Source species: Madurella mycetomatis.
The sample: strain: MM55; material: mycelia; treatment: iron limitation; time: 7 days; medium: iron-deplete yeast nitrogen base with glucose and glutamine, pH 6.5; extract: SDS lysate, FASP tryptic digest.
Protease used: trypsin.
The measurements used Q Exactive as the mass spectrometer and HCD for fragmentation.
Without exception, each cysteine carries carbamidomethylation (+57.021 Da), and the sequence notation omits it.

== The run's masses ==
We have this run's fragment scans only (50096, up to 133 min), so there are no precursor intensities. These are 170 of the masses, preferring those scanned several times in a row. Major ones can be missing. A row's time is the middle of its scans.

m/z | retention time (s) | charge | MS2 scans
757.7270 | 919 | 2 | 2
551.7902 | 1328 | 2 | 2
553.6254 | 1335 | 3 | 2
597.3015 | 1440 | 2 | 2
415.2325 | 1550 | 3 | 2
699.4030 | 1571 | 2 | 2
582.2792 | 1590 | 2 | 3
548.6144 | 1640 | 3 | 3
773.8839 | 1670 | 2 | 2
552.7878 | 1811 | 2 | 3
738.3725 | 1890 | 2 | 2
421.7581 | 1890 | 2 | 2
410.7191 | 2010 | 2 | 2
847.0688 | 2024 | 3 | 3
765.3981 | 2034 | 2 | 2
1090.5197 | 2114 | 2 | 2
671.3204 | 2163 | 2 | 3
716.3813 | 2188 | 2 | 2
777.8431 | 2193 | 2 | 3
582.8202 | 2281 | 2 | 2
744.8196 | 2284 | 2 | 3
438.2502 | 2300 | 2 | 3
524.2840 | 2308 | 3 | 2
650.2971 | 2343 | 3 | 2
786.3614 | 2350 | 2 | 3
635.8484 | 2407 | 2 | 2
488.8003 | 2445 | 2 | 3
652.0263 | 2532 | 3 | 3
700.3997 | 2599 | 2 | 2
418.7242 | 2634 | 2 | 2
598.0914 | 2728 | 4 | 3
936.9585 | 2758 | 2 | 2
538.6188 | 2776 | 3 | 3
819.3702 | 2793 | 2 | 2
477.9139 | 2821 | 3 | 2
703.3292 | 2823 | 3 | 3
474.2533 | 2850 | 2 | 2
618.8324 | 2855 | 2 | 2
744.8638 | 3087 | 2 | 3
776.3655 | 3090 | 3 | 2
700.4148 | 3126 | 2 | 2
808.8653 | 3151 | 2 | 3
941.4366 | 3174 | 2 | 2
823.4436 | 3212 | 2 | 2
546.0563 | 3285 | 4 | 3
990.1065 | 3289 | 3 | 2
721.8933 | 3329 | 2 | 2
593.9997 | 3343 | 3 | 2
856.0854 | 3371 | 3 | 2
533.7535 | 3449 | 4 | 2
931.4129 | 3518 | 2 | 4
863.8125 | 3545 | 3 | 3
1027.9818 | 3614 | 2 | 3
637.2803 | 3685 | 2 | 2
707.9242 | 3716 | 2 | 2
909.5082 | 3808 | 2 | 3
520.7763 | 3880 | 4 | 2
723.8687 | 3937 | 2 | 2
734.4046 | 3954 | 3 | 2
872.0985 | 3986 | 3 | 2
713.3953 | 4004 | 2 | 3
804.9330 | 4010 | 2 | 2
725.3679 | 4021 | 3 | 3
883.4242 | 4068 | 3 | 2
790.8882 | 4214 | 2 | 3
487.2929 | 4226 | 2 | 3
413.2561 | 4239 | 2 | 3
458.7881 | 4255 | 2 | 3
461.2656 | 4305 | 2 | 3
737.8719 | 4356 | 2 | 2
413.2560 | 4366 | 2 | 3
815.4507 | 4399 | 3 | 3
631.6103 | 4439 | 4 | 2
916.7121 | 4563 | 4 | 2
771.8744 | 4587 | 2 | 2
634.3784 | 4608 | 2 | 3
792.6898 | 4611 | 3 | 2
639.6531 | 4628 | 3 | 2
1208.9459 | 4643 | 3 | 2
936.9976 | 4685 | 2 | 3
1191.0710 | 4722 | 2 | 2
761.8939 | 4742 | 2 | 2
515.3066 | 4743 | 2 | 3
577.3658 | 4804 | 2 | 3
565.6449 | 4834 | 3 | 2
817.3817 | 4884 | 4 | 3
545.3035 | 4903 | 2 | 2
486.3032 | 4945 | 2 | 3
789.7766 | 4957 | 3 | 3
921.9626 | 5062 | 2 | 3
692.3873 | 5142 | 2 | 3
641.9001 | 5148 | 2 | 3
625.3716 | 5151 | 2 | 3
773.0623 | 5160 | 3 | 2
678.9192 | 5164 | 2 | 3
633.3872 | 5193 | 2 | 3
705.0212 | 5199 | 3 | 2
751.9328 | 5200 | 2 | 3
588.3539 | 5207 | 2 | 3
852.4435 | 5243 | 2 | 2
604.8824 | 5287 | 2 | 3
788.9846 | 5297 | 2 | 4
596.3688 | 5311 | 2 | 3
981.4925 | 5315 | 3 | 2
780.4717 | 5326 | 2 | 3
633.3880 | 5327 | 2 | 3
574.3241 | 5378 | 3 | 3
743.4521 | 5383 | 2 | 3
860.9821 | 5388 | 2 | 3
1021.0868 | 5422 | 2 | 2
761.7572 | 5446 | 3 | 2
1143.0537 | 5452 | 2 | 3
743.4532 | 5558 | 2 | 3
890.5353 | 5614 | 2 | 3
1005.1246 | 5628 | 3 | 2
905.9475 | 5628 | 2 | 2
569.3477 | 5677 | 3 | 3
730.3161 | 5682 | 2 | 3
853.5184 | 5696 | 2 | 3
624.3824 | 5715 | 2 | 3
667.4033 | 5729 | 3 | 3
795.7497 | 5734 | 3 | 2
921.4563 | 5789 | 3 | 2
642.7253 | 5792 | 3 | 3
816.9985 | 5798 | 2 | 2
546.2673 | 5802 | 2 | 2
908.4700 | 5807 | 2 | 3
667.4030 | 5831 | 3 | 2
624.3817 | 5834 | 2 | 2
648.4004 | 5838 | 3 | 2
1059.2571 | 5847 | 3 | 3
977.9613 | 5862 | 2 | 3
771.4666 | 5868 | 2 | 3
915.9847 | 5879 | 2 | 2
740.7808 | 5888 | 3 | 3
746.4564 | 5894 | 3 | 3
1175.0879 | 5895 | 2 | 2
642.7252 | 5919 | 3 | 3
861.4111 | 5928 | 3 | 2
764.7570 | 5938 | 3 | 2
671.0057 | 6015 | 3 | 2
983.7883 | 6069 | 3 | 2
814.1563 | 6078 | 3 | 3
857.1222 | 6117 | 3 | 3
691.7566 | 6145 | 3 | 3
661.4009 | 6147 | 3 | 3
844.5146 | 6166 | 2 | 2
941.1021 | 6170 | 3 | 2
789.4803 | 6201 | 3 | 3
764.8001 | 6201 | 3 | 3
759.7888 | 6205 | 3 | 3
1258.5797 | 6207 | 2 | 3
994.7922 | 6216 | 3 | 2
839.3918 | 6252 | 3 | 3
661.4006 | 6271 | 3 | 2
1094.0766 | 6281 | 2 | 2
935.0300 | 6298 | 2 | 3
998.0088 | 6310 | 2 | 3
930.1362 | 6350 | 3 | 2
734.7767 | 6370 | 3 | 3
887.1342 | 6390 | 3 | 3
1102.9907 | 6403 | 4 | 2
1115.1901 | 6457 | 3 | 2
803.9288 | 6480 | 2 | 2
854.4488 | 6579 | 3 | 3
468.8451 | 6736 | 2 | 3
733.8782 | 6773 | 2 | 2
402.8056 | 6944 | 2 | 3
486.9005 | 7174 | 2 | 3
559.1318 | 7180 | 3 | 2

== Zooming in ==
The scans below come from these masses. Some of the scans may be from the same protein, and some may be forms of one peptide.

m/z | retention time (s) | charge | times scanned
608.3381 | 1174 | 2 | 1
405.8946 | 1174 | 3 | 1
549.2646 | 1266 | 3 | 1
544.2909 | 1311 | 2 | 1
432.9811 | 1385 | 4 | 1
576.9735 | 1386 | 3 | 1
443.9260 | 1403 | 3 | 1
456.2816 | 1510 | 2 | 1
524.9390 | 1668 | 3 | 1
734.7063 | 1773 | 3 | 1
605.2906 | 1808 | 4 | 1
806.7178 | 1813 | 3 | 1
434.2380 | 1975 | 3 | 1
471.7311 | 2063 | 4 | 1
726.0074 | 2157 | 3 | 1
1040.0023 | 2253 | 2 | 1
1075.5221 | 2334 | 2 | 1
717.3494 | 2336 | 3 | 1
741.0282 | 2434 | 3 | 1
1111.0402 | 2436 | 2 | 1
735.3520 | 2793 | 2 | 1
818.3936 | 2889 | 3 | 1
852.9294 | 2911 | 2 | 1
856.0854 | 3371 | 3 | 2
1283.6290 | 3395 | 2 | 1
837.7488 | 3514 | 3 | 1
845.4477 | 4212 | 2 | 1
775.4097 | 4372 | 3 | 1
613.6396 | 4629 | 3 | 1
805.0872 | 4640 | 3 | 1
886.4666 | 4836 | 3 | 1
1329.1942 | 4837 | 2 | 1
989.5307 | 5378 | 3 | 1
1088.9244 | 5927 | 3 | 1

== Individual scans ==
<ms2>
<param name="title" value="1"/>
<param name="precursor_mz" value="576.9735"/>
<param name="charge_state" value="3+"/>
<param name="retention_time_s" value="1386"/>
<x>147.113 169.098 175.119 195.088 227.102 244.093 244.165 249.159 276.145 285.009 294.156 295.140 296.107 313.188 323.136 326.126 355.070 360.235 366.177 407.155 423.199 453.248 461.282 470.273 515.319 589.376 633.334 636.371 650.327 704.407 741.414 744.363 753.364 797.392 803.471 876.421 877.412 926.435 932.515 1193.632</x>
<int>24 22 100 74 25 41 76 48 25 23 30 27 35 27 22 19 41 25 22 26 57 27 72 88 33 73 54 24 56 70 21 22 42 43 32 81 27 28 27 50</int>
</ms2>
Peak annotations: y1 +R at 175.119, y3 +GK at 360.235, y4 +T at 461.282, y5 +K at 589.376, y6 +D at 704.407, y7 +V at 803.471, y8 +E at 932.515, y11 +GGF at 1193.632, b2 +HG at 195.088, b3 +V at 294.156, b4 +E at 423.199, b7 +IGG at 650.327, b8 +F at 797.392, b9 +E at 926.435, b3-H2O at 276.145
Proposed sequence: HGVEIGGFEVDKTGKR
Match confidence: very high

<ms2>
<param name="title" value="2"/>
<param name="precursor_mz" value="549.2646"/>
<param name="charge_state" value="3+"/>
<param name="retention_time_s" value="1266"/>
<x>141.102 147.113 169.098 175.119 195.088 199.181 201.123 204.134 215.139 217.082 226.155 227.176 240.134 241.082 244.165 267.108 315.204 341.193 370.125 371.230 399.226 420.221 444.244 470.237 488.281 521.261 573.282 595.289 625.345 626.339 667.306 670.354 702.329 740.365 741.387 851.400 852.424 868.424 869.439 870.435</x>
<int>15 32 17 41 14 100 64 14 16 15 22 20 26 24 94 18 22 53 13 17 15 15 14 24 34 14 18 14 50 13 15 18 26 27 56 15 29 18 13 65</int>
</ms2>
Peak annotations: y1 +K at 147.113, y2 +P at 244.165, y3 +A at 315.204, y4 +E at 444.244, y5 +E at 573.282, y6 +E at 702.329, b3 +IKE at 371.230, y2-H2O at 226.155
Proposed sequence: IKEIDTDEEEEAPK
Match confidence: very high

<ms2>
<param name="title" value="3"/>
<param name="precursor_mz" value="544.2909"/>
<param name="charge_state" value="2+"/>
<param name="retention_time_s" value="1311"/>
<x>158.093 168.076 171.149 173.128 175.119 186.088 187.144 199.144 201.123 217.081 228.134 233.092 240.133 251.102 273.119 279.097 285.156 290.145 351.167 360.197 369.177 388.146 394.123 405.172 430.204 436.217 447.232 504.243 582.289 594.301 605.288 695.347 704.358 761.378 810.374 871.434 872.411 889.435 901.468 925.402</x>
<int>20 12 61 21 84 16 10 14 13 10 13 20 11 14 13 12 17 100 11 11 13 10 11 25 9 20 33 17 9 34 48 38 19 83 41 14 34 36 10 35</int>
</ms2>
Peak annotations: y1 +R at 175.119, y2 +D at 290.145, y3 +D at 405.172, y4 +V at 504.243, y5 +T at 605.288, y6 +V at 704.358, y7 +G at 761.378, y8 +Q at 889.435, b2 +VV at 199.144, y1-NH3 at 158.093, y2-NH3 at 273.119, y3-NH3 at 388.146, y8-H2O at 871.434, y8-NH3 at 872.411, y8-H2O^2+ at 436.217, a2 at 171.149, int. VT-CO at 173.128, int. QG at 186.088, int. VT at 201.123, int. VQ at 228.134, int. VQG at 285.156
Proposed sequence: VVQGVTVDDR
Match confidence: very high

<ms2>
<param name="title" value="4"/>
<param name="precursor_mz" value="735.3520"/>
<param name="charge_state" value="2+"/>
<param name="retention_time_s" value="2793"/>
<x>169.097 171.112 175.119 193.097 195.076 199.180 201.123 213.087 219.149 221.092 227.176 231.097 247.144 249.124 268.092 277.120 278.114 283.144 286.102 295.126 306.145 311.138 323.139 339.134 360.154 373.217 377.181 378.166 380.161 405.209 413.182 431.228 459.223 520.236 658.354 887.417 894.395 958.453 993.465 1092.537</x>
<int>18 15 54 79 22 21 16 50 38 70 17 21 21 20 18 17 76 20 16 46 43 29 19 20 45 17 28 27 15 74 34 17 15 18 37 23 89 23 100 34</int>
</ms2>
Peak annotations: y1 +R at 175.119, y3 +TE at 405.209, y4 +D at 520.236, y7 +CTL at 894.395, y8 +V at 993.465, y9 +V at 1092.537, b2 +ET at 231.097, b3 +F at 378.166, b2-H2O at 213.087, b3-H2O at 360.154, b4-H2O at 459.223
Proposed sequence: ETFVVCTLDTER
Match confidence: very high

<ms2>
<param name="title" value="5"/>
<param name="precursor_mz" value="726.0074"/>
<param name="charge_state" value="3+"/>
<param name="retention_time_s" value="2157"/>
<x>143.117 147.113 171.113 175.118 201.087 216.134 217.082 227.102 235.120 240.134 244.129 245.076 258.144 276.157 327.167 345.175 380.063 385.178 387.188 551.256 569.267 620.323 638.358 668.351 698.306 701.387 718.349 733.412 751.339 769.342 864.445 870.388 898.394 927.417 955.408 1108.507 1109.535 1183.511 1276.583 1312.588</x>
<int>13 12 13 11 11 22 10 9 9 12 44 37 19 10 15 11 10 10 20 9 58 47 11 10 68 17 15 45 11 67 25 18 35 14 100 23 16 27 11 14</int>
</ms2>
Peak annotations: y1 +K at 147.113, y2 +E at 276.157, y5 +SKE at 620.323, y6 +I at 733.412, y7 +M at 864.445, y9 +DE at 1108.507, b5 at 569.267, b6 +E at 698.306, b7 +A at 769.342, b7^2+ at 385.178, b8 +E at 898.394, b9 +G at 955.408, b11 +LD at 1183.511, b12 +E at 1312.588, y2-H2O at 258.144, y3-H2O at 387.188, b5-H2O at 551.256, b7-H2O at 751.339, a8 at 870.388, a9 at 927.417, int. GL-CO at 143.117, int. GL at 171.113, int. AE at 201.087, int. SK at 216.134, int. ED-CO at 217.082, int. ED at 245.076, int. SKE-H2O at 327.167, int. SKE at 345.175
Proposed sequence: RPAEDEAEGLDEMISKEEK
Match confidence: very high

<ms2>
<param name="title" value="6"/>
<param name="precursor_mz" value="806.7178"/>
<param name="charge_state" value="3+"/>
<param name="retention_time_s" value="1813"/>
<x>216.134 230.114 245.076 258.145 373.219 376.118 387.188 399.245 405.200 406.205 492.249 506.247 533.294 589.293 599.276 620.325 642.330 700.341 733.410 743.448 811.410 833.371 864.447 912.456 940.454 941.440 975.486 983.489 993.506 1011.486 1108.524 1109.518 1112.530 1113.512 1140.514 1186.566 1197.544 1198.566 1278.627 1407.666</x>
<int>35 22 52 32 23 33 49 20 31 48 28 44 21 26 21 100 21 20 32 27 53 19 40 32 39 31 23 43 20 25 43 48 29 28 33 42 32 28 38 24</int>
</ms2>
Against scan 5, the neutral mass is about 242.13 Da heavier. Shared peaks include scan 5's y5, y6, y7 and y9. Shifted by that mass, divided by the ion's charge: scan 5's b5 to 811.410 (b7 here), b6 to 940.454 (b8 here), b7 to 1011.486 (b9 here), b7^2+ to 506.247 (b9^2+ here), b8 to 1140.514 (b10 here).
Peak annotations: y3 +EEK at 405.200, y4 +K at 533.294, y5 +S at 620.325, y6 +I at 733.410, y7 +M at 864.447, y8 +E at 993.506, y9 +D at 1108.524, y11 +GL at 1278.627, y12 +E at 1407.666, b3 +NKR at 399.245, b7 at 811.410, b7^2+ at 406.205, b8 +E at 940.454, b9 +A at 1011.486, b9^2+ at 506.247, b10 +E at 1140.514, b11 +G at 1197.544, b11^2+ at 599.276, y2-H2O at 258.145, y3-H2O at 387.188, y8-H2O at 975.486, a8 at 912.456, a9 at 983.489, a10 at 1112.530, int. SK at 216.134, int. ED at 245.076, int. DEM at 376.118, y9 iso1 at 1109.518
Proposed sequence: NKRPAEDEAEGLDEMISKEEK
Match confidence: very high

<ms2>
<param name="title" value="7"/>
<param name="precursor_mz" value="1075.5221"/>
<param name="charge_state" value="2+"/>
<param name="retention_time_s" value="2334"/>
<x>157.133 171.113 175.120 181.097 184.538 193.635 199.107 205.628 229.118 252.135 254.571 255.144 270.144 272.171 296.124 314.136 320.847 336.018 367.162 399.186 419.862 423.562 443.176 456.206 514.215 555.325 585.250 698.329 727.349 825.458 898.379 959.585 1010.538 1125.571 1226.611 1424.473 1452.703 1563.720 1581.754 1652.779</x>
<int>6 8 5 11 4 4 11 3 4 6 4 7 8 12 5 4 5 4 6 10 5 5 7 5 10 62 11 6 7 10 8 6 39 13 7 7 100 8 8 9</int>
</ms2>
Peak annotations: y1 +R at 175.120, y2 +P at 272.171, y5 +PSV at 555.325, y8 +GNV at 825.458, y10 +GQ at 1010.538, y11 +D at 1125.571, y12 +T at 1226.611, y14 +PE at 1452.703, y15 +E at 1581.754, y16 +A at 1652.779, b7 at 698.329, y2-NH3 at 255.144, y15-H2O at 1563.720, a2 at 157.133, int. PT-CO at 171.113, int. PT-H2O at 181.097, int. PT at 199.107, int. ID at 229.118, int. PTA-H2O at 252.135, int. PTA at 270.144, int. DPT-H2O at 296.124, int. DPT at 314.136, int. PTAE at 399.186, int. PETD at 443.176
Proposed sequence: AIDPTAEPETDGQGNVPSVPR
Match confidence: very high

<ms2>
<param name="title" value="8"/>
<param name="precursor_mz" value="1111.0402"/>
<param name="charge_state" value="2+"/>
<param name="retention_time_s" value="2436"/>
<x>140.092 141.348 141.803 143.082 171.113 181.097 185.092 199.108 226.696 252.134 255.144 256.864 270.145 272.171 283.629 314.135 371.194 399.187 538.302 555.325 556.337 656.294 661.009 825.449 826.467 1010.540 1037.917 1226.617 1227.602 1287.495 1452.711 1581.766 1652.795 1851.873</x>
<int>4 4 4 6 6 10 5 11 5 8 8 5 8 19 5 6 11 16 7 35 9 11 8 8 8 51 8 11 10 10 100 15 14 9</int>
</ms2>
Compared with scan 7, this peptide measures about 71.04 Da heavier. Recurring here: scan 7's y2, y5, y8, y10, y12, y14, y15 and y16.
Peak annotations: y2 +PR at 272.171, y5 +PSV at 555.325, y8 +GNV at 825.449, y10 +GQ at 1010.540, y12 +TD at 1226.617, y14 +PE at 1452.711, y15 +E at 1581.766, y16 +A at 1652.795, b2 +AA at 143.082, b4 +ID at 371.194, y2-NH3 at 255.144, y5-NH3 at 538.302, int. PT-CO at 171.113, int. PT-H2O at 181.097, int. PS at 185.092, int. PT at 199.108, int. PTA-H2O at 252.134, int. PTA at 270.145, int. DPT at 314.135, int. PTAE at 399.187
Proposed sequence: AAIDPTAEPETDGQGNVPSVPR
Match confidence: high

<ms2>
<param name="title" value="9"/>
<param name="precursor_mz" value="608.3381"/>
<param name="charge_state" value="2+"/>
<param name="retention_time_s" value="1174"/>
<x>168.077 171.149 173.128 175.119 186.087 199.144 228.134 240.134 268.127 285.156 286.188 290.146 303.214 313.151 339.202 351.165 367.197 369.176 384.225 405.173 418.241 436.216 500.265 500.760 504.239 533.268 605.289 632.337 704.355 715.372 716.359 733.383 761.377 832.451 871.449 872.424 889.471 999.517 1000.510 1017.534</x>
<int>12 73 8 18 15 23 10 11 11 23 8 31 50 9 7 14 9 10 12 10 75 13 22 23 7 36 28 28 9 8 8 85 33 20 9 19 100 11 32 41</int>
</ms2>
Compared with scan 3, the neutral mass is about 128.09 Da heavier. Recurring here: that scan's b2. Moved by the same mass: scan 3's y1 to 303.214 (y2 here), y2 to 418.241 (y3 here), y3 to 533.268 (y4 here), y4 to 632.337 (y5 here), y5 to 733.383 (y6 here).
Peak annotations: y2 +RK at 303.214, y3 +D at 418.241, y4 +D at 533.268, y5 +V at 632.337, y6 +T at 733.383, y6^2+ at 367.197, y7 +V at 832.451, y8 +G at 889.471, y9 +Q at 1017.534, b2 +VV at 199.144, b4 +QG at 384.225, y2-NH3 at 286.188, y6-H2O at 715.372, y6-NH3 at 716.359, y9-H2O at 999.517, y9-NH3 at 1000.510, y9-H2O^2+ at 500.265, y9-NH3^2+ at 500.760, a2 at 171.149, int. QG at 186.087, int. VQ at 228.134, int. VQG at 285.156
Proposed sequence: VVQGVTVDDRK
Match confidence: very high

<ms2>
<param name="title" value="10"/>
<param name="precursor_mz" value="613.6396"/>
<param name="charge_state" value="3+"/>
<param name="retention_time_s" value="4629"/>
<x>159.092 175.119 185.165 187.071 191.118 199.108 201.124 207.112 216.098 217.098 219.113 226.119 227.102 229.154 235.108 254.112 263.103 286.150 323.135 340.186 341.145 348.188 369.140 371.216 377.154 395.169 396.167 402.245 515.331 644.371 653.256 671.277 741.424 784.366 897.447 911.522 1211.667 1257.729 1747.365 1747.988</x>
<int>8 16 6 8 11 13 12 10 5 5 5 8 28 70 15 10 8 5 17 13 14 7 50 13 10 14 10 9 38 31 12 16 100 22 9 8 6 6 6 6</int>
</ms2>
Peak annotations: y1 +R at 175.119, y3 +VQ at 402.245, y4 +L at 515.331, y5 +E at 644.371, y6 +P at 741.424, y6^2+ at 371.216, y8 +GL at 911.522, b2 +FD at 263.103, y2-NH3 at 286.150, a2 at 235.108, int. LPE at 340.186, imm W at 159.092
Proposed sequence: FDNTWTYGLPELVQR
Match confidence: very high

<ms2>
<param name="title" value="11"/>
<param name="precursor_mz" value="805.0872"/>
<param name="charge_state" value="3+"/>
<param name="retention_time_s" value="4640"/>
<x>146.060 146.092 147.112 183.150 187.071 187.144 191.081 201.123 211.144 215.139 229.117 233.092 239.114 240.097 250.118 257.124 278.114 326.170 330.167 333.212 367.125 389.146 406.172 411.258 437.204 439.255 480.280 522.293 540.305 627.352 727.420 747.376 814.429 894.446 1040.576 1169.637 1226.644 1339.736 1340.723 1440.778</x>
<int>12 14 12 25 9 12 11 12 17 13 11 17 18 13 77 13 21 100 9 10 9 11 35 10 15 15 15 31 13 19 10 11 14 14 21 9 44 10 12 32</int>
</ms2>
Peak annotations: y1 +K at 147.112, y3 +SV at 333.212, y4 +F at 480.280, y5 +F at 627.352, y9 at 1040.576, y10 +E at 1169.637, y11 +G at 1226.644, y12 +I at 1339.736, y13 +T at 1440.778, b2 +NY at 278.114, b3 +Q at 406.172, b3-NH3 at 389.146, a2 at 250.118, int. PL-CO at 183.150, int. GE at 187.071, int. IT-CO at 187.144, int. LD-CO at 201.123, int. PL at 211.144, int. IT at 215.139, int. LD at 229.117, int. QQ at 257.124, int. PLD at 326.170, int. DIT at 330.167, int. PLDI at 439.255, int. PLDIT at 540.305
Proposed sequence: NYQQPLDITIGEGEKVFFSVK at M+1
Match confidence: very high

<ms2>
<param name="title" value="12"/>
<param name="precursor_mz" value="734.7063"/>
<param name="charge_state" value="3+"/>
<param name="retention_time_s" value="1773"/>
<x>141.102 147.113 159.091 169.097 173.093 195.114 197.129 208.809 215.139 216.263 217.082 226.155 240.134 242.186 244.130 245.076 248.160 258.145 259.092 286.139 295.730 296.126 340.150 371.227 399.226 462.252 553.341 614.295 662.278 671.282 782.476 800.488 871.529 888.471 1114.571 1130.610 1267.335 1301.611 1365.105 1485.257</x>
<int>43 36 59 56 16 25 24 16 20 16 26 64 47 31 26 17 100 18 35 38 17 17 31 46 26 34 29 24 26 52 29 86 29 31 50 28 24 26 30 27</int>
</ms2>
Against scan 2, the neutral mass is about 556.33 Da heavier. Recurring here: that scan's b3 and y1. Moved by the same mass: scan 2's y2 to 800.488 (y7 here), y3 to 871.529 (y8 here).
Peak annotations: y1 +K at 147.113, y2 +T at 248.160, y4 +VD at 462.252, y7 +PKL at 800.488, y8 +A at 871.529, b2 +IK at 242.186, b3 +E at 371.227, y3-H2O^2+ at 173.093, y7-H2O at 782.476
Proposed sequence: IKEIDTDEEEEAPKLVDTK
Match confidence: high

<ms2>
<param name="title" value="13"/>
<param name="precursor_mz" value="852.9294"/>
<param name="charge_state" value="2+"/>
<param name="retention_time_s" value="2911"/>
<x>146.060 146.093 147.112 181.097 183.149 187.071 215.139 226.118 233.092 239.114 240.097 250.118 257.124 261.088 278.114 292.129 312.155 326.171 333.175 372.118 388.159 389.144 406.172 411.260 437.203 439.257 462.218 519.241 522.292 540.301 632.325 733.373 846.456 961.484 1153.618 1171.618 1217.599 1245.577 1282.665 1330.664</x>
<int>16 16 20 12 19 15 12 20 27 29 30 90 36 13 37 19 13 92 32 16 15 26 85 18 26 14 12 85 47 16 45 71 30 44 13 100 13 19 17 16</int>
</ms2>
Peak annotations: y1 +K at 147.112, y3 +GE at 333.175, y4 +E at 462.218, y5 +G at 519.241, y6 +I at 632.325, y7 +T at 733.373, y8 +I at 846.456, y9 +D at 961.484, y11 +PL at 1171.618, b2 +NY at 278.114, b3 +Q at 406.172, y11-H2O at 1153.618, b2-NH3 at 261.088, b3-H2O at 388.159, b3-NH3 at 389.144, a2 at 250.118, int. GE at 187.071, int. IT at 215.139, int. QP at 226.118, int. QQ at 257.124, int. YQ at 292.129, int. PLD at 326.171, int. PLDI at 439.257, int. PLDIT at 540.301
Proposed sequence: NYQQPLDITIGEGEK
Match confidence: very high

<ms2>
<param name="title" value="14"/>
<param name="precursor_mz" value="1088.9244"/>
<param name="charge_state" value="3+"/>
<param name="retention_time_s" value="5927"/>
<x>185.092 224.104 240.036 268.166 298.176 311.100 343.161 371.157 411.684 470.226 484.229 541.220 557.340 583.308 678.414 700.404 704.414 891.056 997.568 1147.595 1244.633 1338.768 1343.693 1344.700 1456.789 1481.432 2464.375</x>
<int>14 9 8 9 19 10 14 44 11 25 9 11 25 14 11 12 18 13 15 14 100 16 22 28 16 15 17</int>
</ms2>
Peak annotations: y5 at 557.340, y6 +F at 704.414, y10 at 1147.595, y11 +P at 1244.633, y12 +V at 1343.693, y13 +I at 1456.789, b2 +SP at 185.092, b3 +L at 298.176, b7 at 678.414, b10 +VYG at 997.568, b13 +LEV at 1338.768, int. PVA at 268.166, int. PSGE at 371.157, int. PSGEV at 470.226, int. PSGEVI at 583.308, y12 iso1 at 1344.700
Proposed sequence: SPLLPVAVYGLEVPSGEVIVPAENEFPATIR at M+1
Match confidence: high

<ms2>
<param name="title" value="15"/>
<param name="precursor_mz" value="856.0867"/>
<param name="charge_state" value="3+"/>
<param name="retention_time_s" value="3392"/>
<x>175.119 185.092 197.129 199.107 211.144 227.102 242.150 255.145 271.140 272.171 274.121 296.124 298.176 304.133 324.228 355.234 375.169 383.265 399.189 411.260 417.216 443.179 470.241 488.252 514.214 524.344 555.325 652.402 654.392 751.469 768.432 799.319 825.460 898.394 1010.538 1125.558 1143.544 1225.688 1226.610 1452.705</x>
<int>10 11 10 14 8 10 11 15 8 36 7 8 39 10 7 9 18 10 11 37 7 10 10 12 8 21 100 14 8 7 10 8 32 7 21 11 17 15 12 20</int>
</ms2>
Against scan 8, this peptide measures about 345.17 Da heavier. The peaks in common include that scan's y2, y5, y8, y10, y12 and y14. Moved by the same mass: that scan's b2 to 488.252 (b5 here).
Peak annotations: y1 +R at 175.119, y2 +P at 272.171, y5 +PSV at 555.325, y6 +V at 654.392, y7 +N at 768.432, y8 +G at 825.460, y10 +GQ at 1010.538, y11 +D at 1125.558, y12 +T at 1226.610, y14 +PE at 1452.705, b4 at 417.216, b5 +A at 488.252, y2-NH3 at 255.145, b2-H2O at 197.129, b5-H2O at 470.241, int. PS at 185.092, int. PT at 199.107, int. EP at 227.102, int. GNV at 271.140, int. MAA at 274.121, int. TMA at 304.133, int. TMAA at 375.169, int. PTAE at 399.189, int. PETD at 443.179
Proposed sequence: ITMAAIDPTAEPETDGQGNVPSVPR
Match confidence: very high

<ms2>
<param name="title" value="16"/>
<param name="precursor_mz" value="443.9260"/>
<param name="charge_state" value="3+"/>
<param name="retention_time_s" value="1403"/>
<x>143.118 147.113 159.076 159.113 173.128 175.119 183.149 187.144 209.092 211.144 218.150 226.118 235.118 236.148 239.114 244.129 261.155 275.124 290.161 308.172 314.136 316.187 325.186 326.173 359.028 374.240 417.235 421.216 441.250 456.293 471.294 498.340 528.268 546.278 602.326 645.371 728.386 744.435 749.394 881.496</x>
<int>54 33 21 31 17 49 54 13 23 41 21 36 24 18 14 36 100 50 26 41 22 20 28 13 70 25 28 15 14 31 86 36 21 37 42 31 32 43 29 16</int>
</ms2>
Peak annotations: y1 +K at 147.113, y2 +N at 261.155, y3 +L at 374.240, y4 +P at 471.294, y4^2+ at 236.148, b3 +GIH at 308.172, b5 +HT at 546.278, y2-NH3 at 244.129, b3-H2O at 290.161, b5-H2O at 528.268, b7-H2O at 728.386, a2 at 143.118, int. PLN at 325.186
Proposed sequence: GIHHTISIPLNK
Match confidence: very high

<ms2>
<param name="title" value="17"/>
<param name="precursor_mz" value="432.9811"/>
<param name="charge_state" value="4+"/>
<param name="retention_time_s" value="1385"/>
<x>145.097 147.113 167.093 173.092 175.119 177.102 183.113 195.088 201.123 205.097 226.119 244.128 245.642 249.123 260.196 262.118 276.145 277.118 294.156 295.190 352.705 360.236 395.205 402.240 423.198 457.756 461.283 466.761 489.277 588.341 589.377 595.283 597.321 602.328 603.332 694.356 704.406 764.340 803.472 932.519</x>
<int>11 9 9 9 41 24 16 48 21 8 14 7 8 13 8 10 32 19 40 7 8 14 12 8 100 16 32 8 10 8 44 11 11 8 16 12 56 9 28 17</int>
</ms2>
Same neutral mass as scan 1, in a different charge state and at about the same time. Recurring here: scan 1's b4, y1, y3, y4, y5, y6, y7 and y8.
Peak annotations: y1 +R at 175.119, y3 +GK at 360.236, y4 +T at 461.283, y5 +K at 589.377, y5^2+ at 295.190, y6 +D at 704.406, y6^2+ at 352.705, y7 +V at 803.472, y7^2+ at 402.240, y8 +E at 932.519, y8^2+ at 466.761, y11^2+ +GGF at 597.321, b2 +HG at 195.088, b3 +V at 294.156, b4 +E at 423.198, y8-H2O^2+ at 457.756, b3-H2O at 276.145, a2 at 167.093, a4 at 395.205, int. GF-CO at 177.102, int. GF at 205.097, int. DK at 244.128, int. FE-CO at 249.123, int. GGF at 262.118, int. FE at 277.118
Proposed sequence: HGVEIGGFEVDKTGKR
Match confidence: very high

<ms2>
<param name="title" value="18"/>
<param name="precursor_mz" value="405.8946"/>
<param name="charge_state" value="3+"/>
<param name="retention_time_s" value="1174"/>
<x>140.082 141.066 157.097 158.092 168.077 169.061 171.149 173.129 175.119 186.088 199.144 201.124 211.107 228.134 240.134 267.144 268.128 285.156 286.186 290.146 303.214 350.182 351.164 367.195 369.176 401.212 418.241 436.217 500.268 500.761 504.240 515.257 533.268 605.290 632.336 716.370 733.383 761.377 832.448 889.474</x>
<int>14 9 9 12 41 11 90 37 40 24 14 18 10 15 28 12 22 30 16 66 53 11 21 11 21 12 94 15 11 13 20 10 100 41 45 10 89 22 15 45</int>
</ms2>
Same neutral mass as scan 9, at another charge and at about the same time. The peaks in common include scan 9's y2, y3, y4, y5, y6, y6^2+, y7 and y8.
Peak annotations: y2 +RK at 303.214, y3 +D at 418.241, y4 +D at 533.268, y5 +V at 632.336, y6 +T at 733.383, y6^2+ at 367.195, y7 +V at 832.448, y8 +G at 889.474, b2 +VV at 199.144, y2-NH3 at 286.186, y3-NH3 at 401.212, y4-H2O at 515.257, y9-H2O^2+ at 500.268, y9-NH3^2+ at 500.761, a2 at 171.149, int. GV at 157.097, int. QG-CO at 158.092, int. VT-CO at 173.129, int. QG at 186.088, int. VT at 201.124, int. VQ at 228.134, int. VQG at 285.156
Proposed sequence: VVQGVTVDDRK
Match confidence: very high

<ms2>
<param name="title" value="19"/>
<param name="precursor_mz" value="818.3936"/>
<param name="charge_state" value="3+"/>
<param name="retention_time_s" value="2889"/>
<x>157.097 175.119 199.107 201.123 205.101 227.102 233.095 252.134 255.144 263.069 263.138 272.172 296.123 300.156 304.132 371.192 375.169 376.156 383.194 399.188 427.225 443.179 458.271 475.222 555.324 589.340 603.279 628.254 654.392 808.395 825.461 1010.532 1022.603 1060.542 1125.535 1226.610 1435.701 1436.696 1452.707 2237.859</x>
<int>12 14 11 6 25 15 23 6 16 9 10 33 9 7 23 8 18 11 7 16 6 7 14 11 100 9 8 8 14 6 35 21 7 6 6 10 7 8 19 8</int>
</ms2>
Relative to scan 15, the neutral mass is about 113.08 Da lighter. The peaks in common include scan 15's y1, y2, y5, y6, y8, y10, y12 and y14. Shifted by that mass: that scan's b4 to 304.132 (b3 here), b5 to 375.169 (b4 here).
Peak annotations: y1 +R at 175.119, y2 +P at 272.172, y4 +SV at 458.271, y5 +P at 555.324, y6 +V at 654.392, y8 +GN at 825.461, y10 +GQ at 1010.532, y12 +TD at 1226.610, y14 +PE at 1452.707, b2 +TM at 233.095, b3 +A at 304.132, b4 +A at 375.169, b6 +ID at 603.279, y2-NH3 at 255.144, a2 at 205.101, int. PT at 199.107, int. EP at 227.102, int. AID at 300.156, int. AAID at 371.192, int. PTAE at 399.188, int. PETD at 443.179, int. PETDGQ at 628.254
Proposed sequence: TMAAIDPTAEPETDGQGNVPSVPR
Match confidence: very high

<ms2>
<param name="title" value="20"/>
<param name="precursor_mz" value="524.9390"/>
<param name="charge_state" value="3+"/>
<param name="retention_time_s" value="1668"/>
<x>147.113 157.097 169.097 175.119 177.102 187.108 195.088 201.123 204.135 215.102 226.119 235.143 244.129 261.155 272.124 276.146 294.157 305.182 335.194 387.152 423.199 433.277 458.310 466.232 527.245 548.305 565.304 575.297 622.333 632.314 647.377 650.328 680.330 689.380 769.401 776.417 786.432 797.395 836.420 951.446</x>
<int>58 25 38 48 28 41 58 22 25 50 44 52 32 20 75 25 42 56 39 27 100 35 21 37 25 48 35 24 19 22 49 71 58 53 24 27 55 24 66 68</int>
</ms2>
Relative to scan 17, this peptide measures about 156.10 Da lighter. Shared peaks include scan 17's b2, b3 and b4. Moved by the same mass: that scan's y3 to 204.135 (y2 here), y4 to 305.182 (y3 here), y5 to 433.277 (y4 here), y6 to 548.305 (y5 here), y7 to 647.377 (y6 here).
Peak annotations: y1 +K at 147.113, y2 +G at 204.135, y3 +T at 305.182, y4 +K at 433.277, y5 +D at 548.305, y6 +V at 647.377, y7 +E at 776.417, b2 +HG at 195.088, b3 +V at 294.157, b4 +E at 423.199, b7 +IGG at 650.328, b8 +F at 797.395, y2-NH3 at 187.108, b3-H2O at 276.146, b6-H2O at 575.297, b7-H2O at 632.314, a7 at 622.333, a8 at 769.401, int. GV at 157.097, int. VD at 215.102, int. DK at 244.129
Proposed sequence: HGVEIGGFEVDKTGK
Match confidence: very high

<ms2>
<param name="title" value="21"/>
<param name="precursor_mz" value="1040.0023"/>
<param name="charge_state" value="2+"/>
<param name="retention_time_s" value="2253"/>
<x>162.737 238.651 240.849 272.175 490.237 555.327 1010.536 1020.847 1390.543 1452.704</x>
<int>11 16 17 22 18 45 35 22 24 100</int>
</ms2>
Against scan 7, the neutral mass is about 71.04 Da lighter. Recurring here: that scan's y2, y5, y10 and y14.
Peak annotations: y2 +PR at 272.175, y5 +PSV at 555.327, y10 at 1010.536, y14 at 1452.704
Proposed sequence: IDPTAEPETDGQGNVPSVPR
Match confidence: low

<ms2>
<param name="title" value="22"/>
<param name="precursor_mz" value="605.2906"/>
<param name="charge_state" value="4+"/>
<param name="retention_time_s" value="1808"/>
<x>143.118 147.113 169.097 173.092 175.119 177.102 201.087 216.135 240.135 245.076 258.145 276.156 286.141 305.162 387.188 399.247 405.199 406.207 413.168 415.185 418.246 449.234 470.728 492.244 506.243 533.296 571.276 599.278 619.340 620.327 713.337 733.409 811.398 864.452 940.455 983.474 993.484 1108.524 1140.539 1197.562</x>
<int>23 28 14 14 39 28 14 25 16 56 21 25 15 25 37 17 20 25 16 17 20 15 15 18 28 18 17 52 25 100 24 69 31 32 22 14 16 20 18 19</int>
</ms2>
Same neutral mass as scan 6, at another charge and at about the same time. Shared peaks include that scan's b11^2+, y3, y4, y5, y6, y7, y8 and y9.
Peak annotations: y1 +K at 147.113, y2 +E at 276.156, y3 +E at 405.199, y4 +K at 533.296, y5 +S at 620.327, y6 +I at 733.409, y7 +M at 864.452, y8 +E at 993.484, y9 +D at 1108.524, b3 +NKR at 399.247, b7 at 811.398, b7^2+ at 406.207, b8 +E at 940.455, b8^2+ at 470.728, b9^2+ +A at 506.243, b10 +E at 1140.539, b11 +G at 1197.562, b11^2+ at 599.278, b13^2+ +LD at 713.337, y2-H2O at 258.145, y3-H2O at 387.188, int. PA at 169.097, int. AE-CO at 173.092, int. AE at 201.087, int. SK at 216.135, int. ED at 245.076, int. GLD at 286.141, int. PAED at 413.168, int. EGLD at 415.185
Proposed sequence: NKRPAEDEAEGLDEMISKEEK
Match confidence: very high

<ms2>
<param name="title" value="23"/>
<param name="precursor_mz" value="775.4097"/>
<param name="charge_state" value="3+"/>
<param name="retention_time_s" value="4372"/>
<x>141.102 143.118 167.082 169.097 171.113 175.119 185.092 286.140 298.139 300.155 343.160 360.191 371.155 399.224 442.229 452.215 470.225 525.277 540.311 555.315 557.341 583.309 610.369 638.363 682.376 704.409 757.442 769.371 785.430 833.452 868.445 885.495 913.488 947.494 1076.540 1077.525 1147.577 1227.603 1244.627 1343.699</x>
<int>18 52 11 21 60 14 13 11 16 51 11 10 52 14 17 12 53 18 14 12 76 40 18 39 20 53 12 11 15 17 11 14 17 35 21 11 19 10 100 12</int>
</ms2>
Peak annotations: y1 +R at 175.119, y5 at 557.341, y6 +F at 704.409, y7 +E at 833.452, y8 +N at 947.494, y9 +E at 1076.540, y10 +A at 1147.577, y11 +P at 1244.627, y12 +V at 1343.699, b2 +GL at 171.113, b3 +E at 300.155, b4 +V at 399.224, b6 +PS at 583.309, b8 +GE at 769.371, b9 +V at 868.445, y5-NH3 at 540.311, y11-NH3 at 1227.603, a2 at 143.118, a6 at 555.315, int. PA-CO at 141.102, int. PS-H2O at 167.082, int. PA at 169.097, int. PS at 185.092, int. GEV at 286.140, int. PAE at 298.139, int. PSGE at 371.155, int. PSGEV at 470.225
Proposed sequence: GLEVPSGEVIVPAENEFPATIR
Match confidence: very high

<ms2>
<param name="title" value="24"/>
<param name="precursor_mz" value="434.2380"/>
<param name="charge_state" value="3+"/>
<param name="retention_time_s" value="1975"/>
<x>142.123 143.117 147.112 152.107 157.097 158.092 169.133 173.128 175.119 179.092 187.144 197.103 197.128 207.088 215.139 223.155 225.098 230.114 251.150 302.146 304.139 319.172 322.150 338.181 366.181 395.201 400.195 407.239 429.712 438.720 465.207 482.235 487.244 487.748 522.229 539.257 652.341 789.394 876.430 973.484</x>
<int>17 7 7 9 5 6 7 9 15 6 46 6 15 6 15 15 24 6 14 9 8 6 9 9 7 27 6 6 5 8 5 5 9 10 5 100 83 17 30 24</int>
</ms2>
Peak annotations: y1 +R at 175.119, y3 +GS at 319.172, y4 +Y at 482.235, y5 +G at 539.257, y6 +L at 652.341, y7 +H at 789.394, y7^2+ at 395.201, y8 +S at 876.430, y8^2+ at 438.720, y9 +P at 973.484, y9^2+ at 487.244, b2 +LT at 215.139, y1-NH3 at 158.092, y3-NH3 at 302.146, y4-NH3 at 465.207, y5-NH3 at 522.229, y8-H2O^2+ at 429.712, b2-H2O at 197.128, a2 at 187.144, int. SH-CO at 197.103, int. SH-H2O at 207.088, int. HL-CO at 223.155, int. SH at 225.098, int. HL at 251.150, int. PSH-H2O at 304.139, int. PSH at 322.150, int. SHL at 338.181, y9^2+ iso1 at 487.748
Proposed sequence: LTIPSHLGYGSR
Match confidence: very high

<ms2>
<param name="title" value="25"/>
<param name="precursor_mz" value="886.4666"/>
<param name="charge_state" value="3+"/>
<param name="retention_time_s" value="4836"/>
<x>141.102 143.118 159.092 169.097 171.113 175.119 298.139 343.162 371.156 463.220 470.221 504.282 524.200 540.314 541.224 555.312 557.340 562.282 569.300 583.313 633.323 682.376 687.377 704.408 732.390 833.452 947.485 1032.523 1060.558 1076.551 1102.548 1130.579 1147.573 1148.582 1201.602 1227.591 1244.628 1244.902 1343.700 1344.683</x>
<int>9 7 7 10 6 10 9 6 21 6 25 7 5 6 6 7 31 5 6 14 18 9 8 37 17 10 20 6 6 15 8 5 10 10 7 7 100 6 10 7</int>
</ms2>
Against scan 23, the neutral mass is about 333.17 Da heavier. The peaks in common include scan 23's y1, y5, y6, y7, y8, y10, y11 and y12. Moved by the same mass: scan 23's b2 to 504.282 (b5 here), b3 to 633.323 (b6 here), b4 to 732.390 (b7 here), b8 to 1102.548 (b11 here), b9 to 1201.602 (b12 here).
Peak annotations: y1 +R at 175.119, y5 at 557.340, y6 +F at 704.408, y7 +E at 833.452, y8 +N at 947.485, y10 +AE at 1147.573, y11 +P at 1244.628, y12 +V at 1343.700, b2 +AV at 171.113, b5 +YGL at 504.282, b6 +E at 633.323, b7 +V at 732.390, b11 at 1102.548, b12 +V at 1201.602, y5-NH3 at 540.314, y6-NH3 at 687.377, y11-NH3 at 1227.591, a2 at 143.118, int. PA-CO at 141.102, int. PA at 169.097, int. PAE at 298.139, int. PSGE at 371.156, int. YGLE at 463.220, int. PSGEV at 470.221, int. PAENE at 541.224, int. PSGEVI at 583.313, y10 iso1 at 1148.582
Proposed sequence: AVYGLEVPSGEVIVPAENEFPATIR
Match confidence: very high

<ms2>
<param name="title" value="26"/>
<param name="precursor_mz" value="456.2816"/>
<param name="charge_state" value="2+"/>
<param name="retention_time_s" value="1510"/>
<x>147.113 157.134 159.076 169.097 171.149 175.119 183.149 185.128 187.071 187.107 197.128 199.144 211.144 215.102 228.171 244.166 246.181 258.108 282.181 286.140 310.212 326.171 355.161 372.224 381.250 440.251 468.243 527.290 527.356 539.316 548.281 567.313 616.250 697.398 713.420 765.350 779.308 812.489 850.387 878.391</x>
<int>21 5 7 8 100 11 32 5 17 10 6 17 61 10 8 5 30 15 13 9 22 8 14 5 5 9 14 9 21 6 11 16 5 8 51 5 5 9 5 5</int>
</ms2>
Peak annotations: y1 +K at 147.113, y2 +V at 246.181, y5 +APL at 527.356, y7 +GE at 713.420, y8 +V at 812.489, b2 +VV at 199.144, a2 at 171.149, a3 at 228.171, int. GE-CO at 159.076, int. AP at 169.097, int. PL-CO at 183.149, int. GE at 187.071, int. PL at 211.144, int. GEA at 258.108, int. APL at 282.181, int. VGE at 286.140, int. PLV at 310.212, int. GEAP at 355.161, int. APLV at 381.250
Proposed sequence: VVGEAPLVK
Match confidence: very high

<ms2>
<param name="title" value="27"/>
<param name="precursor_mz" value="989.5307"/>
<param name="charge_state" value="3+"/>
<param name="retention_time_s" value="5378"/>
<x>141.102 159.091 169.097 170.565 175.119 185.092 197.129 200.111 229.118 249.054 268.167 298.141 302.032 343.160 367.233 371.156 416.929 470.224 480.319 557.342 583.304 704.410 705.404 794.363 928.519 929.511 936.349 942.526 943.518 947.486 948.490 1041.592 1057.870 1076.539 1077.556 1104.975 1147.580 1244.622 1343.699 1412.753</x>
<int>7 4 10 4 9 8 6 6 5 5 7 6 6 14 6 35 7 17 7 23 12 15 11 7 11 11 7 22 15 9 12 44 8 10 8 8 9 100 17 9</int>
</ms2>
Compared with scan 25, the neutral mass is about 309.19 Da heavier. Recurring here: scan 25's y1, y5, y6, y8, y10, y11 and y12. Shifted by that mass: scan 25's b6 to 942.526 (b9 here), b7 to 1041.592 (b10 here).
Peak annotations: y1 +R at 175.119, y5 at 557.342, y6 +F at 704.410, y8 +NE at 947.486, y9 +E at 1076.539, y10 +A at 1147.580, y11 +P at 1244.622, y12 +V at 1343.699, y20^2+ at 1077.556, b5 at 480.319, b9 at 942.526, b10 +V at 1041.592, int. PA-CO at 141.102, int. PA at 169.097, int. PS at 185.092, int. PV at 197.129, int. EV at 229.118, int. PVA at 268.167, int. PAE at 298.141, int. PVAV at 367.233, int. PSGE at 371.156, int. PSGEV at 470.224
Proposed sequence: LPVAVYGLEVPSGEVIVPAENEFPATIR
Match confidence: high

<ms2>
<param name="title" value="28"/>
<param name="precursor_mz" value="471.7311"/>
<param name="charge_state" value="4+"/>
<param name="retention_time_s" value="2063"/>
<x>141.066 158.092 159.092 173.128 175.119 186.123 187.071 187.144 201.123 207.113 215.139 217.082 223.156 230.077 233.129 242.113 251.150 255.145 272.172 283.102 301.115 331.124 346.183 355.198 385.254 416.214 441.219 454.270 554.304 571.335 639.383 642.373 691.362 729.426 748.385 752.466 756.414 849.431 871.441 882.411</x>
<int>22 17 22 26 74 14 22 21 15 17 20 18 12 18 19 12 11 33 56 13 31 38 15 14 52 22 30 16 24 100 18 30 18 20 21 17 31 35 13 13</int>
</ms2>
Peak annotations: y1 +R at 175.119, y3 +HE at 441.219, y4 +I at 554.304, y5 +H at 691.362, y5^2+ at 346.183, y6 +G at 748.385, y7 +T at 849.431, b2 +TD at 217.082, b3 +N at 331.124, y1-NH3 at 158.092, y7-H2O^2+ at 416.214
Proposed sequence: TDNIMPYSLTGHIHER
Match confidence: very high

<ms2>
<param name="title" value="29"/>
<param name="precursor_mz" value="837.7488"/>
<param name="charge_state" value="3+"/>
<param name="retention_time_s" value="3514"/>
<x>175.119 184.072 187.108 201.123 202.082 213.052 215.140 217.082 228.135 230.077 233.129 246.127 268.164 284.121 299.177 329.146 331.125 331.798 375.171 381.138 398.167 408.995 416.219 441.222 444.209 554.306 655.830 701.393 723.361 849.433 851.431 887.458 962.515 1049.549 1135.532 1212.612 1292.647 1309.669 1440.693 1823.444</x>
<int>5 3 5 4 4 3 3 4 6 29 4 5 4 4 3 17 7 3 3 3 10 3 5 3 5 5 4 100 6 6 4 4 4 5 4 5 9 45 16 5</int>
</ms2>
Against scan 28, this peptide measures about 627.33 Da heavier. Recurring here: scan 28's y1, y3, y4 and y7.
Peak annotations: y1 +R at 175.119, y3 +HE at 441.222, y4 +I at 554.306, y7 +TGH at 849.433, y8 +L at 962.515, y9 +S at 1049.549, y10 +Y at 1212.612, y11 +P at 1309.669, y12 +M at 1440.693, b2 +ND at 230.077, b3 +V at 329.146, y7-H2O^2+ at 416.219, y11-NH3 at 1292.647, b2-NH3 at 213.052, b4-H2O at 398.167, a2 at 202.082, int. VS at 187.108, int. SL at 201.123, int. LT at 215.140, int. TD at 217.082, int. NI at 228.135, int. TDN at 331.125, int. LTDN at 444.209
Proposed sequence: NDVSVLTDNIMPYSLTGHIHER
Match confidence: very high

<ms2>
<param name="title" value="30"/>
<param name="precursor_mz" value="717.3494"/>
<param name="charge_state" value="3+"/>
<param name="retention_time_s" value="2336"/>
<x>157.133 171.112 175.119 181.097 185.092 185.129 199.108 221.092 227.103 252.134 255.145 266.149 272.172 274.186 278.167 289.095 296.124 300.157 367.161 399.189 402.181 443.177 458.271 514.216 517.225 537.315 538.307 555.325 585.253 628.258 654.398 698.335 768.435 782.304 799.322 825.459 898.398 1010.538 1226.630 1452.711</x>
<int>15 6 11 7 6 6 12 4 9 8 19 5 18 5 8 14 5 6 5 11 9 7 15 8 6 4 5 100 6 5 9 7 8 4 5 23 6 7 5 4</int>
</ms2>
Same neutral mass as scan 7, in a different charge state and at about the same time. Recurring here: that scan's b7, y1, y2, y5, y8, y10 and y14.
Peak annotations: y1 +R at 175.119, y2 +P at 272.172, y4 +SV at 458.271, y5 +P at 555.325, y5^2+ at 278.167, y6 +V at 654.398, y7 +N at 768.435, y8 +G at 825.459, y10 +GQ at 1010.538, y14 at 1452.711, b2 +AI at 185.129, b3 +D at 300.157, b7 at 698.335, y2-NH3 at 255.145, y5-H2O at 537.315, a2 at 157.133, int. PT-CO at 171.112, int. PT-H2O at 181.097, int. PS at 185.092, int. PT at 199.108, int. EP at 227.103, int. PTAE at 399.189, int. PETD at 443.177, int. PETDGQ at 628.258
Proposed sequence: AIDPTAEPETDGQGNVPSVPR
Match confidence: very high

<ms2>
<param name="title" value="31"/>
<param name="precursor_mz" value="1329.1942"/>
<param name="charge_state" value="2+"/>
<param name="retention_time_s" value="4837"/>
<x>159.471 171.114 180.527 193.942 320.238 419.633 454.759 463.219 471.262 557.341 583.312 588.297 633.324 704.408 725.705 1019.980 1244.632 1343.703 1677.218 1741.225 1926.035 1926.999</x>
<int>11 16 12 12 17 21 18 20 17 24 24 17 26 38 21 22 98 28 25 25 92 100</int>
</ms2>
Same neutral mass as scan 25, in a different charge state and at about the same time. Recurring here: that scan's b2, b6, y5, y6, y11 and y12.
Peak annotations: y5 at 557.341, y6 +F at 704.408, y11 at 1244.632, y12 +V at 1343.703, y18 at 1926.035, b2 +AV at 171.114, b6 at 633.324, int. YGLE at 463.219, int. PSGEVI at 583.312
Proposed sequence: AVYGLEVPSGEVIVPAENEFPATIR
Match confidence: high

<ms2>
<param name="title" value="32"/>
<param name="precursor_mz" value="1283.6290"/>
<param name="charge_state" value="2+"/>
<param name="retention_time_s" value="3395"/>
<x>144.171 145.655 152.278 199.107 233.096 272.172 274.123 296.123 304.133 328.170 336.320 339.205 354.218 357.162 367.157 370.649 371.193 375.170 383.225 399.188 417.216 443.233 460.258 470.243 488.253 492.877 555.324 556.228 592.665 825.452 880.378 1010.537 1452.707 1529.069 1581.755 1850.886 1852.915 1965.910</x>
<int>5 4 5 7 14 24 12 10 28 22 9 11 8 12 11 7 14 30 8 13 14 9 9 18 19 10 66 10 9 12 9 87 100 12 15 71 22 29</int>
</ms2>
The same neutral mass as scan 15, in a different charge state and at about the same time. The peaks in common include that scan's b4, b5, y2, y5, y8, y10 and y14.
Peak annotations: y2 +PR at 272.172, y5 +PSV at 555.324, y8 +GNV at 825.452, y10 +GQ at 1010.537, y14 at 1452.707, y15 +E at 1581.755, y18 +PTA at 1850.886, y19 +D at 1965.910, b4 at 417.216, b5 +A at 488.253, b3-H2O at 328.170, b5-H2O at 470.243, a5 at 460.258, int. PT at 199.107, int. TM at 233.096, int. MAA at 274.123, int. TMA at 304.133, int. AAID at 371.193, int. TMAA at 375.170, int. PTAE at 399.188
Proposed sequence: ITMAAIDPTAEPETDGQGNVPSVPR
Match confidence: high

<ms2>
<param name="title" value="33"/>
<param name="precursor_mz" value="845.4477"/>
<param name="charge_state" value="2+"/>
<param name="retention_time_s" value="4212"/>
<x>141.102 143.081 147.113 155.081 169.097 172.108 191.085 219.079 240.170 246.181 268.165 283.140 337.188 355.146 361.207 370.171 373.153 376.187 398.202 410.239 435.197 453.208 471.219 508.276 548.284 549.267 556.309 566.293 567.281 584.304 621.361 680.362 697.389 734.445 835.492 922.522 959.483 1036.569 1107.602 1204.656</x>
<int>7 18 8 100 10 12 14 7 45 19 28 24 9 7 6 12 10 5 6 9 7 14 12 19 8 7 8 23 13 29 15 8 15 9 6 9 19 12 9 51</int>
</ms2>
Peak annotations: y1 +K at 147.113, y2 +V at 246.181, y3 +D at 361.207, y4 +F at 508.276, y5 +I at 621.361, y6 +L at 734.445, y7 +T at 835.492, y8 +S at 922.522, y9 +N at 1036.569, y10 +A at 1107.602, y11 +P at 1204.656, b2 +SM at 219.079, b4 +PG at 373.153, b4-H2O at 355.146, a2 at 191.085, int. PGI at 268.165, int. PAN at 283.140, int. PANS at 370.171, int. IFD at 376.187, int. PANST at 471.219, int. PANSTL at 584.304
Proposed sequence: SMPGIPANSTLIFDVK
Match confidence: very high

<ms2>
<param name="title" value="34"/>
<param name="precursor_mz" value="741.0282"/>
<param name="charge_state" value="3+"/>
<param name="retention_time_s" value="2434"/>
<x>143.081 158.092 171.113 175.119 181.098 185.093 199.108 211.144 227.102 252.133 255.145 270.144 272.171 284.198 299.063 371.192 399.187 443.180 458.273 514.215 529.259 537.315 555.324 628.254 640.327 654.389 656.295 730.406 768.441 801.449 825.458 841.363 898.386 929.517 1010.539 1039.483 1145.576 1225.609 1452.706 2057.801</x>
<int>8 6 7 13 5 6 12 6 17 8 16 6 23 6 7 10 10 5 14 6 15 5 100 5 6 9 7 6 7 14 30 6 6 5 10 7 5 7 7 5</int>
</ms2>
The same neutral mass as scan 8, in a different charge state and at about the same time. Shared peaks include that scan's b2, b4, y2, y5, y8, y10 and y14.
Peak annotations: y1 +R at 175.119, y2 +P at 272.171, y4 +SV at 458.273, y5 +P at 555.324, y6 +V at 654.389, y7 +N at 768.441, y8 +G at 825.458, y10 +GQ at 1010.539, y14 at 1452.706, b2 +AA at 143.081, b4 +ID at 371.192, b7 +PTA at 640.327, y1-NH3 at 158.092, y2-NH3 at 255.145, y5-H2O at 537.315, int. PT-CO at 171.113, int. PT-H2O at 181.098, int. PS at 185.093, int. PT at 199.108, int. EP at 227.102, int. PTA-H2O at 252.133, int. PTA at 270.144, int. PTAE at 399.187, int. PETD at 443.180, int. PETDGQ at 628.254
Proposed sequence: AAIDPTAEPETDGQGNVPSVPR
Match confidence: very high

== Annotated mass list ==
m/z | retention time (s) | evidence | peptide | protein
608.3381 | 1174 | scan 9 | VVQGVTVDDRK | peptidylprolyl isomerase (A0A175W8W5)
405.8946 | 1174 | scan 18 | VVQGVTVDDRK | peptidylprolyl isomerase (A0A175W8W5)
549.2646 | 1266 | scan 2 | IKEIDTDEEEEAPK | peptidylprolyl isomerase (A0A175W8W5)
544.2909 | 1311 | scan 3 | VVQGVTVDDR | peptidylprolyl isomerase (A0A175W8W5)
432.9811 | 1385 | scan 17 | HGVEIGGFEVDKTGKR | Protein arg-6, mitochondrial (A0A175VYM0)
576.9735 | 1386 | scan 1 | HGVEIGGFEVDKTGKR | Protein arg-6, mitochondrial (A0A175VYM0)
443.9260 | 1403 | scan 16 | GIHHTISIPLNK | Protein arg-6, mitochondrial (A0A175VYM0)
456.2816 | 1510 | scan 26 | VVGEAPLVK | Protein arg-6, mitochondrial (A0A175VYM0)
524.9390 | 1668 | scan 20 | HGVEIGGFEVDKTGK | Protein arg-6, mitochondrial (A0A175VYM0)
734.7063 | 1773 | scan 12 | IKEIDTDEEEEAPKLVDTK | peptidylprolyl isomerase (A0A175W8W5)
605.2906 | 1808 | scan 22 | NKRPAEDEAEGLDEMISKEEK | peptidylprolyl isomerase (A0A175W8W5)
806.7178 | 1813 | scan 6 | NKRPAEDEAEGLDEMISKEEK | peptidylprolyl isomerase (A0A175W8W5)
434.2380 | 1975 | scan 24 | LTIPSHLGYGSR | peptidylprolyl isomerase (A0A175W8W5)
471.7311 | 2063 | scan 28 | TDNIMPYSLTGHIHER | Protein arg-6, mitochondrial (A0A175VYM0)
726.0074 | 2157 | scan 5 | RPAEDEAEGLDEMISKEEK | peptidylprolyl isomerase (A0A175W8W5)
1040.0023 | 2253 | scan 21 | IDPTAEPETDGQGNVPSVPR (uncertain) | peptidylprolyl isomerase (A0A175W8W5), if the peptide is right
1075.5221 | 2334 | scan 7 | AIDPTAEPETDGQGNVPSVPR | peptidylprolyl isomerase (A0A175W8W5)
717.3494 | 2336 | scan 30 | AIDPTAEPETDGQGNVPSVPR | peptidylprolyl isomerase (A0A175W8W5)
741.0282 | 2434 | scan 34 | AAIDPTAEPETDGQGNVPSVPR | peptidylprolyl isomerase (A0A175W8W5)
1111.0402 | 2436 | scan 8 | AAIDPTAEPETDGQGNVPSVPR | peptidylprolyl isomerase (A0A175W8W5)
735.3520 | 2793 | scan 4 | ETFVVCTLDTER | peptidylprolyl isomerase (A0A175W8W5)
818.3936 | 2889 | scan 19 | TMAAIDPTAEPETDGQGNVPSVPR | peptidylprolyl isomerase (A0A175W8W5)
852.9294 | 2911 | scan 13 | NYQQPLDITIGEGEK | peptidylprolyl isomerase (A0A175W8W5)
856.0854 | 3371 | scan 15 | ITMAAIDPTAEPETDGQGNVPSVPR | peptidylprolyl isomerase (A0A175W8W5)
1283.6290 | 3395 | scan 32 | ITMAAIDPTAEPETDGQGNVPSVPR | peptidylprolyl isomerase (A0A175W8W5)
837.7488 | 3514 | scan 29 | NDVSVLTDNIMPYSLTGHIHER | Protein arg-6, mitochondrial (A0A175VYM0)
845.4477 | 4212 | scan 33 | SMPGIPANSTLIFDVK | peptidylprolyl isomerase (A0A175W8W5)
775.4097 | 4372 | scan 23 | GLEVPSGEVIVPAENEFPATIR | peptidylprolyl isomerase (A0A175W8W5)
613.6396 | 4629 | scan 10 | FDNTWTYGLPELVQR | Protein arg-6, mitochondrial (A0A175VYM0)
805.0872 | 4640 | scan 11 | NYQQPLDITIGEGEKVFFSVK at M+1 | peptidylprolyl isomerase (A0A175W8W5)
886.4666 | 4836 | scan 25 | AVYGLEVPSGEVIVPAENEFPATIR | peptidylprolyl isomerase (A0A175W8W5)
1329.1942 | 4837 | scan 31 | AVYGLEVPSGEVIVPAENEFPATIR | peptidylprolyl isomerase (A0A175W8W5)
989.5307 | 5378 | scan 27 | LPVAVYGLEVPSGEVIVPAENEFPATIR | peptidylprolyl isomerase (A0A175W8W5)
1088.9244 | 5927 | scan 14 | SPLLPVAVYGLEVPSGEVIVPAENEFPATIR at M+1 | peptidylprolyl isomerase (A0A175W8W5)

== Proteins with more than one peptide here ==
- Scans 1, 10, 16, 17, 20, 26, 28 and 29: 7 peptides of Protein arg-6, mitochondrial (MMYC01_207292, A0A175VYM0). These scans cover residues 669-683, 736-757, 779-790, 813-821 and 827-842 of its 879 residues.
- Scans 2, 3, 4, 5, 6, 7, 8, 9, 11, 12, 13, 14, 15, 18, 19, 22, 23, 24, 25, 27, 30, 31, 32, 33 and 34: 19 peptides of peptidylprolyl isomerase (MMYC01_204317, A0A175W8W5). These scans cover residues 2-57, 174-206, 266-284, 288-308, 376-386 and 450-477 of its 797 residues. Scan 21 may belong here too.